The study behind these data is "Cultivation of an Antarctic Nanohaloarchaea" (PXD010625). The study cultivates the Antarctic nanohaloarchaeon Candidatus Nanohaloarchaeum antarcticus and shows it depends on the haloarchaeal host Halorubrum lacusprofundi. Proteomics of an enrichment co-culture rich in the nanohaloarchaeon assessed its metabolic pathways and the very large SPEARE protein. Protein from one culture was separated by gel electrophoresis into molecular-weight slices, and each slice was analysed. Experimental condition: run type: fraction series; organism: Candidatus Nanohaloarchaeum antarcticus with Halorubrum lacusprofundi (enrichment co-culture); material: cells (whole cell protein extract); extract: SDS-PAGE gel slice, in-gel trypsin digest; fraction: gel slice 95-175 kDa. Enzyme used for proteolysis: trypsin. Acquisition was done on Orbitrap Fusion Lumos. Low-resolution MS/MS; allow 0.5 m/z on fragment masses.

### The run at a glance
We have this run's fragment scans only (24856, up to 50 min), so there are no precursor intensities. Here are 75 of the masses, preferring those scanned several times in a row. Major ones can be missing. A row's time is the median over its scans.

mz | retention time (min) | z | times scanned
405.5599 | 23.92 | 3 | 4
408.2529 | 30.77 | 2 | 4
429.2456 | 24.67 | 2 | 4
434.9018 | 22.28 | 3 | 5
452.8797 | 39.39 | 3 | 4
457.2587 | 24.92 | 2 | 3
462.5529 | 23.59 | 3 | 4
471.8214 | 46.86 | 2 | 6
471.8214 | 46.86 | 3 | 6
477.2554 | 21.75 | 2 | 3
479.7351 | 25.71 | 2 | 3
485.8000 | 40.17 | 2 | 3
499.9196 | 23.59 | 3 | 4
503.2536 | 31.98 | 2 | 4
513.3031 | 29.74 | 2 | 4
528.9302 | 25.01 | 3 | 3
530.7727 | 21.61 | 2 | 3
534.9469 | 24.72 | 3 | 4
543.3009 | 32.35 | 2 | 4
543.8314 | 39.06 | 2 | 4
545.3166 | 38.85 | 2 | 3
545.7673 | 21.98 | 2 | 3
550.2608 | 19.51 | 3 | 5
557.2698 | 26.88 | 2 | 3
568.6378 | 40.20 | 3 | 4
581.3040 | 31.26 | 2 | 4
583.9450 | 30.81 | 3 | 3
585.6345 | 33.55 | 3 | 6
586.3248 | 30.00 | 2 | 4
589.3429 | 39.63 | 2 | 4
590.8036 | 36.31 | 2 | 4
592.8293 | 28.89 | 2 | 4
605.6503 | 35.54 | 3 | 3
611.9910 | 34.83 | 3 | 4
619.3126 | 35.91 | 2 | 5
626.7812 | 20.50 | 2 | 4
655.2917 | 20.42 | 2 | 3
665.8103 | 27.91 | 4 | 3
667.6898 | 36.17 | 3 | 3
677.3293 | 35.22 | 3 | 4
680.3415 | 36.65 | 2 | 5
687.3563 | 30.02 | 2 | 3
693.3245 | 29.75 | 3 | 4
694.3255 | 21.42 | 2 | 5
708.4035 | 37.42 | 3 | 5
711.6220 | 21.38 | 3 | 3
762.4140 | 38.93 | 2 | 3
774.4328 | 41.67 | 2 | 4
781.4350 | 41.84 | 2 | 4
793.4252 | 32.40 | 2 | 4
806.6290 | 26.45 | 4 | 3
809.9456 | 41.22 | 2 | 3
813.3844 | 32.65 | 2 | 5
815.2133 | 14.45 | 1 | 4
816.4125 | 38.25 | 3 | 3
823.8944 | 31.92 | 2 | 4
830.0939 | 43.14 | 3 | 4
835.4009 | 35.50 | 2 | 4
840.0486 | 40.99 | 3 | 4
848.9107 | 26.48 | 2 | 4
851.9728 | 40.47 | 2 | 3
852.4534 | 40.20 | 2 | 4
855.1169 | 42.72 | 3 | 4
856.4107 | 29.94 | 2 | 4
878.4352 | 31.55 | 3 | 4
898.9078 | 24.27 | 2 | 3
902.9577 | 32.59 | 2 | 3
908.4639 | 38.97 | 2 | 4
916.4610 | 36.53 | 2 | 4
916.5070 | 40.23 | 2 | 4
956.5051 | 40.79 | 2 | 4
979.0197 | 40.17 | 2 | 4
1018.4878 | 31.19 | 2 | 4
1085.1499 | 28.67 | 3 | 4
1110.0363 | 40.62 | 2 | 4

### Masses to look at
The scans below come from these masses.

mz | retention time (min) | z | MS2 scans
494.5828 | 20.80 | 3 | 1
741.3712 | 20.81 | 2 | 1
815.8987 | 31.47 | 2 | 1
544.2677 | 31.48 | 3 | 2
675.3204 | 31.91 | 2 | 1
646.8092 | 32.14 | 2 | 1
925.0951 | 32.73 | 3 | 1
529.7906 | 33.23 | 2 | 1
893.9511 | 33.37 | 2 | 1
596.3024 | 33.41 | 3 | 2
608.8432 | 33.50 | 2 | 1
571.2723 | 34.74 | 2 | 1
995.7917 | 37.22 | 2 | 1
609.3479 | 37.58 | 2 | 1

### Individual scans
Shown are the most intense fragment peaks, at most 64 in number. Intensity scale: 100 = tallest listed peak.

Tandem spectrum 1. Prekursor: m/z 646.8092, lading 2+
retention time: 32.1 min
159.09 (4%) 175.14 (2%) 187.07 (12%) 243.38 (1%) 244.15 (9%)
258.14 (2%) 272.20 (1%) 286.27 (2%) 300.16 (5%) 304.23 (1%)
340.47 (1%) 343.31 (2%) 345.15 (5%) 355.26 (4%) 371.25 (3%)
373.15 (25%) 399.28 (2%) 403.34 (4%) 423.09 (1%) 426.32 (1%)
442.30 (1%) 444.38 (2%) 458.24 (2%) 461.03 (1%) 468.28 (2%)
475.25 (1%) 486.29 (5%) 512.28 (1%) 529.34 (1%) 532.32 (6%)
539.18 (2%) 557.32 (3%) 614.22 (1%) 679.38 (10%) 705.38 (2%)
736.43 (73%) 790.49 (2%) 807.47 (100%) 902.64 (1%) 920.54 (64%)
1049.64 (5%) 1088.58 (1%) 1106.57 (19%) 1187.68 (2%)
Peptide: DAGEIAGFEVER, 99%
Ions assigned: y7 (807.47), y6 (736.43), y8 (920.54), b4 (373.15), y10 (1106.57), b2 (187.07), y5 (679.38), b3 (244.15), y4 (532.32), a4 (345.15), y9 (1049.64), b5 (486.29), y3 (403.34), b4-H2O (355.26), a2 (159.09), b6 (557.32), y1 (175.14), b6-H2O (539.18), b5-H2O (468.28), a5 (458.24), y7-NH3 (790.49), y10-H2O (1088.58), y2 (304.23)

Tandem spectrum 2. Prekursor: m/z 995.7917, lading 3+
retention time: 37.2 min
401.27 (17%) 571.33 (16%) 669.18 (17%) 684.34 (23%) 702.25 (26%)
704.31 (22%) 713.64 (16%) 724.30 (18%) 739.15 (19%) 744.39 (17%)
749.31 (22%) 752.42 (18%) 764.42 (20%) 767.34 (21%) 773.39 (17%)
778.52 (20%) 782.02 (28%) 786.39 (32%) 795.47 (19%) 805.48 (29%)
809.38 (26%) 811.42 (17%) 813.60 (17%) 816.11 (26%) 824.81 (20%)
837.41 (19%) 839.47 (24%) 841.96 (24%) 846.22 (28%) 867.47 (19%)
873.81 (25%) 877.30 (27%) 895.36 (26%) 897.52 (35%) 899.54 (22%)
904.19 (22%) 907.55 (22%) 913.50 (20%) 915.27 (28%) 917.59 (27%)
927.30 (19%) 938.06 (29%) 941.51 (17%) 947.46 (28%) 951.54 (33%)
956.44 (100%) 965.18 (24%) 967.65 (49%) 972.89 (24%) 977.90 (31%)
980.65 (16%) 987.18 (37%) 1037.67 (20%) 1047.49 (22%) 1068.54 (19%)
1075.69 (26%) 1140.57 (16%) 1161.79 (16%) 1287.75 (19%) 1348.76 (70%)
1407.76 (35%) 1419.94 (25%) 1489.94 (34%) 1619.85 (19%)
Peptide: not identified

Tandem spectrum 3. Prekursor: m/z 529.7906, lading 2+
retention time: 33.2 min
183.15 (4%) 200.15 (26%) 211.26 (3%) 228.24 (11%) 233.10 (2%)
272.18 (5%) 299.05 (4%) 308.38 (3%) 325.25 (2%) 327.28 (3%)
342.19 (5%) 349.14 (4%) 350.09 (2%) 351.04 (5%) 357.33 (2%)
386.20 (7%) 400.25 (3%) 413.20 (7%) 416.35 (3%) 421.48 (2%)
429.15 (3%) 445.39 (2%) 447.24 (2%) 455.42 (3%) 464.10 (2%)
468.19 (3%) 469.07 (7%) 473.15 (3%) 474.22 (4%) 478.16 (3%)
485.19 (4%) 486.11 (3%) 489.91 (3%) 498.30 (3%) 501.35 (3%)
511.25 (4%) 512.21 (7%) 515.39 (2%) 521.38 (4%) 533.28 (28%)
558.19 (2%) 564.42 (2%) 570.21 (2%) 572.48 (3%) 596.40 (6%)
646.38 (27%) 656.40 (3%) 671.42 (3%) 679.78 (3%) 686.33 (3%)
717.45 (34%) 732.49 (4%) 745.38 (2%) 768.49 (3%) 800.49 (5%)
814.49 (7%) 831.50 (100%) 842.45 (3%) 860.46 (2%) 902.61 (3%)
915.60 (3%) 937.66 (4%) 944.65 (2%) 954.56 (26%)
Peptide: NLNALFNPR, 99%
Ions assigned: y7 (831.50), y6 (717.45), y4 (533.28), y5 (646.38), a2 (200.15), b2 (228.24), b4 (413.20), y3 (386.20), b3 (342.19), y2 (272.18), b6-NH3 (656.40), a5 (498.30), b3-NH3 (325.25)

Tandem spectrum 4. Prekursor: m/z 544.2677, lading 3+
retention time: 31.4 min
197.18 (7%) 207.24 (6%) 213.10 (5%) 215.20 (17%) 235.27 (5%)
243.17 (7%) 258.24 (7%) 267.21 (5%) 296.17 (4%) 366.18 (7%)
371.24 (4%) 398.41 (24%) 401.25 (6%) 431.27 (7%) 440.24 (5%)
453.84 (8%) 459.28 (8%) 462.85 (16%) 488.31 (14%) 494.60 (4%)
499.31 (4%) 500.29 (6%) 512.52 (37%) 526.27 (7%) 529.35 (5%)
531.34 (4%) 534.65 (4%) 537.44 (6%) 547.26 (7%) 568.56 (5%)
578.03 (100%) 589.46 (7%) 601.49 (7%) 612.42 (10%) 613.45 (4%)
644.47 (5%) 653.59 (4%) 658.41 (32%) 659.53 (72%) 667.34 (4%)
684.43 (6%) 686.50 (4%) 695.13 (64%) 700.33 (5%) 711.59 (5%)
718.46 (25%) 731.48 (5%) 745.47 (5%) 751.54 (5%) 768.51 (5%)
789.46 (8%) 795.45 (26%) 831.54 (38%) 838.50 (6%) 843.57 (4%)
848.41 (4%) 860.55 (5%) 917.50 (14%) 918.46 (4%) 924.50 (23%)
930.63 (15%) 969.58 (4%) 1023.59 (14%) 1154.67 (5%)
Peptide: ELAYMVEHGLSPER, 99%
Ions assigned: y10²⁺ (578.03), y11²⁺ (659.53), y12²⁺ (695.13), y9²⁺ (512.52), y6 (658.41), y7 (795.45), y7²⁺ (398.41), y8 (924.50), a2 (215.20), y8²⁺ (462.85), y9 (1023.59), y4 (488.31), b4-H2O (459.28), y8-H2O²⁺ (453.84), b2 (243.17), y5 (601.49), y3 (401.25), y13²⁺ (751.54), y10 (1154.67), b3-H2O (296.17)

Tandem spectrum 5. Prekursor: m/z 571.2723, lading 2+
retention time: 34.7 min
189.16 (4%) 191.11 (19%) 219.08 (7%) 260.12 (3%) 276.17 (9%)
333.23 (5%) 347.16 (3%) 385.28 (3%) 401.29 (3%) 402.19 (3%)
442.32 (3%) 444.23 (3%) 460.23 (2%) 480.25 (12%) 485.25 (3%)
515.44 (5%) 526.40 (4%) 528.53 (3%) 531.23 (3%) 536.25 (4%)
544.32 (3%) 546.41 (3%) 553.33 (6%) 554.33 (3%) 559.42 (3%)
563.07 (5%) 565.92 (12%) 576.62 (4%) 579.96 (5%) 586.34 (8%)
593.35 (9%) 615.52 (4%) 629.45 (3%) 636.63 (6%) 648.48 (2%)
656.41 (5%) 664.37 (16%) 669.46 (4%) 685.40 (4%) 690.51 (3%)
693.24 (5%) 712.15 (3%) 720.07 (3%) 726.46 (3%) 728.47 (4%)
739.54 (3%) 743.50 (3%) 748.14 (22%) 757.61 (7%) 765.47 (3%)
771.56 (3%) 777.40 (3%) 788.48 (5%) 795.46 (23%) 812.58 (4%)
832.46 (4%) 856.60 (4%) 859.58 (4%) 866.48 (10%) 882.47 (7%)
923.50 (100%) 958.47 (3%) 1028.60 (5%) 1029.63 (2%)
Peptide: SMGAMALFGEK, 99%
Ions assigned: y9 (923.50), y7 (795.46), a2 (191.11), y6 (664.37), y4 (480.25), y8 (866.48), y5 (593.35), b3 or y2 (276.17), b2 (219.08), y3 (333.23), b4 (347.16), y7-H2O (777.40), b6-H2O (531.23), b5-H2O (460.23)

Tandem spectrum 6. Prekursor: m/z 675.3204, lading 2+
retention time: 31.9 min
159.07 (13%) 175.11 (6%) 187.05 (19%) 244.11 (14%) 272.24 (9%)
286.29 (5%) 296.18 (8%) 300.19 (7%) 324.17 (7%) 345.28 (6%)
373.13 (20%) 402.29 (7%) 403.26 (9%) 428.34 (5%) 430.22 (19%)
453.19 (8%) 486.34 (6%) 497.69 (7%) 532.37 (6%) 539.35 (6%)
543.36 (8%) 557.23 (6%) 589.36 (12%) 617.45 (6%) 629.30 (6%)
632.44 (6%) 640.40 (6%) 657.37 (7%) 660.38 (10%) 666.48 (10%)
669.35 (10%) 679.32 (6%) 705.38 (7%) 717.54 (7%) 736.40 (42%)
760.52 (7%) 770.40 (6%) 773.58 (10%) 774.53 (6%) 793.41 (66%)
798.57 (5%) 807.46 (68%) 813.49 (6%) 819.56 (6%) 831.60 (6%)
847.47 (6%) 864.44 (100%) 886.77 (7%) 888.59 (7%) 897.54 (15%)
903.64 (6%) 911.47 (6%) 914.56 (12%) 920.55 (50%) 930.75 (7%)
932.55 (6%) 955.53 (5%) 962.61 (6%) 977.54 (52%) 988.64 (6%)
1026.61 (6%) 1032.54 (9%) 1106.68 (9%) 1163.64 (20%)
Compared with scan 1, the neutral mass is about 57.02 Da heavier. Shared peaks include that scan's b2, b3, b4, b5, b6, y1 and y3. Moved by the same mass: scan 1's y4 to 589.36, y5 to 736.40, y6 to 793.41, y7 to 864.44, y8 to 977.54.
Peptide: DAGEIAGFE[Carbamidomethyl]VER, 65%
Ions assigned: y7 (864.44), y6 (793.41), y8 (977.54), y5 (736.40), y10 (1163.64), b4 (373.13), b2 (187.05), b3 (244.11), a2 (159.07), y4 (589.36), prec-H2O²⁺ (666.48), y3 (403.26), y9 (1106.68), y1 (175.11), b5 (486.34), b6-H2O (539.35), y7-NH3 (847.47), a4 (345.28), b6 (557.23)

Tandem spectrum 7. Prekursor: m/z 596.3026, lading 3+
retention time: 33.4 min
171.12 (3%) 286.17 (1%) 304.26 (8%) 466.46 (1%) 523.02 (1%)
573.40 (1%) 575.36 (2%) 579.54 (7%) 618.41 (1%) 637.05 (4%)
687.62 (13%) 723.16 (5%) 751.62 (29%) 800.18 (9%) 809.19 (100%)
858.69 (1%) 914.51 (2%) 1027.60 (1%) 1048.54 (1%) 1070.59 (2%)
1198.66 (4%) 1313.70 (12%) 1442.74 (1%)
Peptide: AVDGATDLIAAVDRDER, 99%
Ions assigned: y15²⁺ (809.19), y14²⁺ (751.62), y12²⁺ (687.62), y15-H2O²⁺ (800.18), y2 (304.26), y10²⁺ (579.54), y13²⁺ (723.16), y11²⁺ (637.05), b2 (171.12), y4 (575.36)

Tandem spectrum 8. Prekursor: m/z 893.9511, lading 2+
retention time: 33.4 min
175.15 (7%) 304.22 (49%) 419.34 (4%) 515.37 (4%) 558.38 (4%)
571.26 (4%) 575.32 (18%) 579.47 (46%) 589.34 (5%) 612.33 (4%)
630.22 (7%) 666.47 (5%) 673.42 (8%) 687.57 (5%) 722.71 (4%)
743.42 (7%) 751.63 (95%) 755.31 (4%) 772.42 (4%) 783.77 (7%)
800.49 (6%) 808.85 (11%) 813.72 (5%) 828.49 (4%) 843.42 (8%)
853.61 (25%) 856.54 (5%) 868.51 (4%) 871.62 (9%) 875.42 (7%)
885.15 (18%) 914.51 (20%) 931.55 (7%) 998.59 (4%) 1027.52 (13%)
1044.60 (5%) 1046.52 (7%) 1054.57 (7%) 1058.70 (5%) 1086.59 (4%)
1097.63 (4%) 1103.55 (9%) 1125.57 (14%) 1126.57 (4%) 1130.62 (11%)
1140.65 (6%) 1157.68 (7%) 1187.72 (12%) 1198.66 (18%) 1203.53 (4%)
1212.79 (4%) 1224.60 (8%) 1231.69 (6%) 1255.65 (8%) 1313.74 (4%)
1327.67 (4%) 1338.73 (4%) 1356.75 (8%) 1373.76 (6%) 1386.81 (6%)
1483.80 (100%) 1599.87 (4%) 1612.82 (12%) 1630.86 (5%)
The same neutral mass as scan 7, in a different charge state and at about the same time. Shared peaks include scan 7's y2, y4, y10²⁺, y12²⁺, y14²⁺ and y15²⁺.
Peptide: AVDGATDLIAAVDRDER, 99%
Ions assigned: b15 (1483.80), y14²⁺ (751.63), y2 (304.22), y10²⁺ (579.47), y8-NH3 (914.51), y4 (575.32), prec-H2O²⁺ (885.15), y9-NH3 (1027.52), b16 (1612.82), y15²⁺ (808.85), y12-NH3 (1356.75), y7-NH3 (843.42), y5-NH3 (673.42), y11-NH3 (1255.65), b7 (630.22), b8 (743.42), y1 (175.15), y10 (1157.68), y8 (931.55), y12 (1373.76), y10-NH3 (1140.65), b9 (856.54), y9 (1044.60), y12²⁺ (687.57), y15-NH3 (1599.87), y6-NH3 (772.42), y4-NH3 (558.38), b11 (998.59), y3 (419.34), a9 (828.49), b6 (515.37), b12 (1097.63), b7-H2O (612.33)

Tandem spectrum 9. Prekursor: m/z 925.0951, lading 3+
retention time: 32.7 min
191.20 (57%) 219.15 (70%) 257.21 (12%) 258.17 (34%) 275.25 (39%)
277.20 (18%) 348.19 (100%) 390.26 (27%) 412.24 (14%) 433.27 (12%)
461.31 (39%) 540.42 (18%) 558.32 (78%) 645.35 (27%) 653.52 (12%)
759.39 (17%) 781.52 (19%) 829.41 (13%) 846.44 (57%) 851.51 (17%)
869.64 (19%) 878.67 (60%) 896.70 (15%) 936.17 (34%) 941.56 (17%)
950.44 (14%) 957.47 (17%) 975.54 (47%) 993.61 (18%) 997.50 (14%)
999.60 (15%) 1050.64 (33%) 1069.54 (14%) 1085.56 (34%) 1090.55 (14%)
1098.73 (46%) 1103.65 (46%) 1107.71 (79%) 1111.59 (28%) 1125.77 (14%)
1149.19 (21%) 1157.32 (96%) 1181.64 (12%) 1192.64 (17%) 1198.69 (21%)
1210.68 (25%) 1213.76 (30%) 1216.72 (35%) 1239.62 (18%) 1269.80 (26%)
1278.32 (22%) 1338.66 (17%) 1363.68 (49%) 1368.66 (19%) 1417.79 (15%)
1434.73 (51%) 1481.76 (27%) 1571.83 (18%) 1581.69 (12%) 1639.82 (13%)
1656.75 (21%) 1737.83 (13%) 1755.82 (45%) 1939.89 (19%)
Peptide: AFEIVNNDDPSHAFLQESNSPADQK, 99%
Ions assigned: b3 (348.19), y21²⁺ or b21²⁺ (1157.32), y20²⁺ (1107.71), y5 (558.32), b2 (219.15), y16²⁺ (878.67), a2 (191.20), y8 (846.44), y13 (1434.73), y12 (1363.68), y9 (975.54), y20-H2O²⁺ (1098.73), y10 (1103.65), y16 (1755.82), y4 or b4 (461.31), y2 (275.25), y11 (1216.72), y17²⁺ (936.17), y2-NH3 (258.17), y10-H2O (1085.56), y19²⁺ (1050.64), y22²⁺ (1213.76), y3 (390.26), y6 (645.35), y23²⁺ (1278.32), y11-H2O (1198.69), y16-H2O²⁺ (869.64), y5-H2O (540.42), y14 (1571.83), y18²⁺ (993.61), y9-H2O (957.47), y7 (759.39), b22²⁺ (1192.64), y16-H2O (1737.83), y8-NH3 (829.41), a4 (433.27), y2-H2O (257.21)

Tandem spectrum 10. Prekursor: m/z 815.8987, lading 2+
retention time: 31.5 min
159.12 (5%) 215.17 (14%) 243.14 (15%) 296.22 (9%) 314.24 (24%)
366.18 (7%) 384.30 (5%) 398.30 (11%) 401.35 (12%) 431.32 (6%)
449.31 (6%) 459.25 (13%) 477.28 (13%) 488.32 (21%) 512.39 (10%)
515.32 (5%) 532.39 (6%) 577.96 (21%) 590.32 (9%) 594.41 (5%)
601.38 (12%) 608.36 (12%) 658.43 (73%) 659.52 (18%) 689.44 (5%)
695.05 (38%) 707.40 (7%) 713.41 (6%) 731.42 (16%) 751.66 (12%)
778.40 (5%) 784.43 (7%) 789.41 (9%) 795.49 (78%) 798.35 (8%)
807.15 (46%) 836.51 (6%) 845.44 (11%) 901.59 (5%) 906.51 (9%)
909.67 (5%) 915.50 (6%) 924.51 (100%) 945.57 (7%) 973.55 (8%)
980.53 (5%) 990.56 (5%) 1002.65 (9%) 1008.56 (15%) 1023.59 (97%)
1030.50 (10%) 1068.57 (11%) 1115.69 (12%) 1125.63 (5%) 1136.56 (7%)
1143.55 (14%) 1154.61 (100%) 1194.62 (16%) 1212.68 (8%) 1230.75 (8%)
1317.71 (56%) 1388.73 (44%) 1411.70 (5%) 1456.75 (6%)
Same neutral mass as scan 4, in a different charge state and at about the same time. Recurring here: that scan's y7²⁺, y8, y9, y9²⁺, y10, y10²⁺, y12²⁺ and y13²⁺.
Peptide: ELAYMVEHGLSPER, 99%
Ions assigned: y8 (924.51), y10 (1154.61), y9 (1023.59), y7 (795.49), y6 (658.43), y11 (1317.71), prec-H2O²⁺ (807.15), y12 (1388.73), y12²⁺ (695.05), b3 (314.24), y4 (488.32), y10²⁺ (577.96), b2 (243.14), b10 (1143.55), a2 (215.17), b4 (477.28), b4-H2O (459.25), y13²⁺ (751.66), b5 (608.36), y3 (401.35), y5 (601.38), y7²⁺ (398.30), b9 (1030.50), y9²⁺ (512.39), y8-H2O (906.51), b3-H2O (296.22), b5-H2O (590.32), b11 (1230.75), b11-H2O (1212.68), b8 (973.55), y10-H2O (1136.56), b6 (707.40), a8 (945.57), b13 (1456.75), b7 (836.51), a4 (449.31), b10-H2O (1125.63), b6-H2O (689.44), y3-NH3 (384.30), y7-NH3 (778.40)

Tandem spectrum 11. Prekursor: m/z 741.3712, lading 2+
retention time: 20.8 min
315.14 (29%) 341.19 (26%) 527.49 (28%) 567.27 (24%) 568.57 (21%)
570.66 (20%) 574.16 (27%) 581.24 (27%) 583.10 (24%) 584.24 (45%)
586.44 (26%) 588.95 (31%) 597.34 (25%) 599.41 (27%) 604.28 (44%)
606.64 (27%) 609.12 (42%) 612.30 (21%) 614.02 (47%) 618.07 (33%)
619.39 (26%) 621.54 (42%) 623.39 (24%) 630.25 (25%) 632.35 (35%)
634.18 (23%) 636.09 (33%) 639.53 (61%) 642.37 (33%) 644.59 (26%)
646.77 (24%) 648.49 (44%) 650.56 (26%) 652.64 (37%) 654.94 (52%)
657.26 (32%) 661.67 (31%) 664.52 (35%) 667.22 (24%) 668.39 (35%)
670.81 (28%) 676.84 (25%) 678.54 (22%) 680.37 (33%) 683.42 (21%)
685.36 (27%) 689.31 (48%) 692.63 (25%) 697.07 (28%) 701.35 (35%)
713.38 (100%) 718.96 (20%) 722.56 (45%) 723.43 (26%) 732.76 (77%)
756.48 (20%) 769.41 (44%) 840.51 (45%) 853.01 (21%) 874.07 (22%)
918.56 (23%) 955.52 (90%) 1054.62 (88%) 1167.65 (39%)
Peptide: GEQIVDAHKEEAR, 99%
Ions assigned: b7 (713.38), y8 (955.52), y9 (1054.62), prec-H2O²⁺ (732.76), y7 (840.51), y6 (769.41), y11²⁺ (648.49), y10 (1167.65), y5 (632.35), b6 (642.37), b3 (315.14), a7 (685.36)

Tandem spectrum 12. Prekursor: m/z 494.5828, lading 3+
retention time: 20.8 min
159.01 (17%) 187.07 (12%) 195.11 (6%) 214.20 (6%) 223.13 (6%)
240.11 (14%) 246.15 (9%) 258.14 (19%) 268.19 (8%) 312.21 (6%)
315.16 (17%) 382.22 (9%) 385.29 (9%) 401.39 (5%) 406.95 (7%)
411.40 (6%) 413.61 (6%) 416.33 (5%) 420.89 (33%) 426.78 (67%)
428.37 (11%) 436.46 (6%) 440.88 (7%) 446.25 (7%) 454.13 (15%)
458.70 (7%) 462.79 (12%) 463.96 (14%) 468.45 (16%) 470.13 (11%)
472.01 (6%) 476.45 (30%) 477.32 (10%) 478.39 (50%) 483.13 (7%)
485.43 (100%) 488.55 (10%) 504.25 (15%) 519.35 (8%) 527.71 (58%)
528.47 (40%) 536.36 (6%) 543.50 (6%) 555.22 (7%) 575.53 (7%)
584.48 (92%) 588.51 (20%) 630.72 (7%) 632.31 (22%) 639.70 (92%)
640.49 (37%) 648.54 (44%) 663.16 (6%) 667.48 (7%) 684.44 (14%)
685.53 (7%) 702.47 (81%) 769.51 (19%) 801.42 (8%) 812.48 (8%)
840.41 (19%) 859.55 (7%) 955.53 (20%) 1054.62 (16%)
Same neutral mass as scan 11, at another charge and at about the same time. Shared peaks include scan 11's b3, y5, y6, y7, y8, y9 and y11²⁺.
Peptide: GEQIVDAHKEEAR, 99%
Ions assigned: y10²⁺ (584.48), y9²⁺ (527.71), y8²⁺ (478.39), y11²⁺ (648.54), y7²⁺ (420.89), y5 (632.31), y8 (955.53), y6 (769.51), y7 (840.41), a2 (159.01), b3 (315.16), y9 (1054.62), y4 (504.25), b2 (187.07), b4 (428.37), y6²⁺ (385.29), y2 (246.15), y10-H2O²⁺ (575.53)

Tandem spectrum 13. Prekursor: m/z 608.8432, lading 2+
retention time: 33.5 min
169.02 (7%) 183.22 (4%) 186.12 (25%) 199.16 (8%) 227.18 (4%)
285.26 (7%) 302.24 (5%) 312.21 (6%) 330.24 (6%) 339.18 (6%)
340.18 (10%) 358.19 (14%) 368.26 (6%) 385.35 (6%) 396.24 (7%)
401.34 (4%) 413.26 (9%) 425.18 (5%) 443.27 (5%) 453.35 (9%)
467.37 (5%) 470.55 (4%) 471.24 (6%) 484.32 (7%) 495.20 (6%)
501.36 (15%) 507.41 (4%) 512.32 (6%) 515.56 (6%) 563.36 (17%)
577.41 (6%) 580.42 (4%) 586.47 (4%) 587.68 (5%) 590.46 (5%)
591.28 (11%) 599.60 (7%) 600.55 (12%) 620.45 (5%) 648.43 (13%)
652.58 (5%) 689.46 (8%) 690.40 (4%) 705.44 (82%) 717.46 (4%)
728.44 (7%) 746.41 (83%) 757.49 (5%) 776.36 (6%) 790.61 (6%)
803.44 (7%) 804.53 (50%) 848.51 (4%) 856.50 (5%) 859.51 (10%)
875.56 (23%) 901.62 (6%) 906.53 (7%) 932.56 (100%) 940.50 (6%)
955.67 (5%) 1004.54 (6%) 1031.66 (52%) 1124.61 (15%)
Peptide: GQVGAVGFGLVGR, 99%
Ions assigned: y10 (932.56), y7 (705.44), y11 (1031.66), y8 (804.53), b2 (186.12), y9 (875.56), y5 (501.36), y6 (648.43), b5 (413.26), b3 (285.26), b5-NH3 (396.24), b2-NH3 (169.02), b6 (512.32), b6-NH3 (495.20), a5 (385.35), y12²⁺ (580.42)

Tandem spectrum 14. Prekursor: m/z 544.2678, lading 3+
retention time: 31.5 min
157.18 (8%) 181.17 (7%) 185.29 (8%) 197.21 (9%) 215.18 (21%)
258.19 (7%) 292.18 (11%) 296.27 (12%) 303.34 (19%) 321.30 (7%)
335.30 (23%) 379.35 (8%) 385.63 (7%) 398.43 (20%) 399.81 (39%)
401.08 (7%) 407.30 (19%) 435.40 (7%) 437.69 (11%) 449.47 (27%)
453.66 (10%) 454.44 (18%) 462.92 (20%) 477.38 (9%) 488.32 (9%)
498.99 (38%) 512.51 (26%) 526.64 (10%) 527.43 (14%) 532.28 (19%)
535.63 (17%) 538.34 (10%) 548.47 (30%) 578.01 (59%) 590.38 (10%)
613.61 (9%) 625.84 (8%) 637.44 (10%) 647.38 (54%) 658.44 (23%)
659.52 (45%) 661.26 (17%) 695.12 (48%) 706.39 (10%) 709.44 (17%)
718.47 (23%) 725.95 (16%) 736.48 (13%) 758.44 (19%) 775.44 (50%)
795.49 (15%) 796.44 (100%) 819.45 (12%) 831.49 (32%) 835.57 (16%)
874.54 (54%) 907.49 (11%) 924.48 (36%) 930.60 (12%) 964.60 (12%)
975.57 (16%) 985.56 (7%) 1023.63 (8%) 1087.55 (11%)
Same precursor as scan 4 and at about the same time. Shared peaks include scan 4's y7²⁺, y8, y8²⁺, y9, y9²⁺, y10²⁺, y11²⁺ and y12²⁺.
Peptide: ELAYMVEHGLSPER, 99%
Ions assigned: y10²⁺ (578.01), y12²⁺ (695.12), y11²⁺ (659.52), y8 (924.48), y9²⁺ (512.51), y6 (658.44), a2 (215.18), y8²⁺ (462.92), y7²⁺ (398.43), y7 (795.49), prec-H2O³⁺ (538.34), b4 (477.38), y4 (488.32), y9 (1023.63), y1-H2O (157.18), y10³⁺ (385.63), y3 (401.08)

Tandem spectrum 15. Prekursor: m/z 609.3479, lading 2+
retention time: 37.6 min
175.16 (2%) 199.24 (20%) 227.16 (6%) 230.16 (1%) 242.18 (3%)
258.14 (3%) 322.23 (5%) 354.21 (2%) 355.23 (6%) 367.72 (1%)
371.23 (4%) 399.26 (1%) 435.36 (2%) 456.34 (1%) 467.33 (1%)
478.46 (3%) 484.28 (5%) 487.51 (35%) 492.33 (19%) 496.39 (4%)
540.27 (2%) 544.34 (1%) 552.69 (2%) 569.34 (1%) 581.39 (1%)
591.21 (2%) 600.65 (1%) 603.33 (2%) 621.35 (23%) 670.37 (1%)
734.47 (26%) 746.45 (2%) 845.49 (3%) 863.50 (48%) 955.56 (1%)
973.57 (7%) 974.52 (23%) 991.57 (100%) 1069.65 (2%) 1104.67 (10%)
Peptide: IIQELEGIFR, 99%
Ions assigned: y8 (991.57), y7 (863.50), y8-H2O²⁺ (487.51), y6 (734.47), y5 (621.35), y8-NH3 (974.52), a2 (199.24), y4 (492.33), y9 (1104.67), y8-H2O (973.57), b2 (227.16), b3 (355.23), y2 (322.23), b4 (484.28), y8²⁺ (496.39), y7-H2O (845.49), y5-H2O (603.33), y3 (435.36), y1 (175.16), b4-NH3 (467.33)

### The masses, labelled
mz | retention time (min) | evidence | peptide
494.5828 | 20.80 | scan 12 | GEQIVDAHKEEAR
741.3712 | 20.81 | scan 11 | GEQIVDAHKEEAR
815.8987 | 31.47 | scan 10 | ELAYMVEHGLSPER
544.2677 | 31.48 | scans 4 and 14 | ELAYMVEHGLSPER
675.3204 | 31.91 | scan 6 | DAGEIAGFE[Carbamidomethyl]VER (uncertain)
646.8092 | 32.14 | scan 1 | DAGEIAGFEVER
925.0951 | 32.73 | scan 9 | AFEIVNNDDPSHAFLQESNSPADQK
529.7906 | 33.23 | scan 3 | NLNALFNPR
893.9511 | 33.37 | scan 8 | AVDGATDLIAAVDRDER
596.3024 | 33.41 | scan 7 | AVDGATDLIAAVDRDER
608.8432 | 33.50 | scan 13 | GQVGAVGFGLVGR
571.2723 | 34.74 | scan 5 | SMGAMALFGEK
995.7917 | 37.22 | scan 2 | unassigned
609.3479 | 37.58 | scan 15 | IIQELEGIFR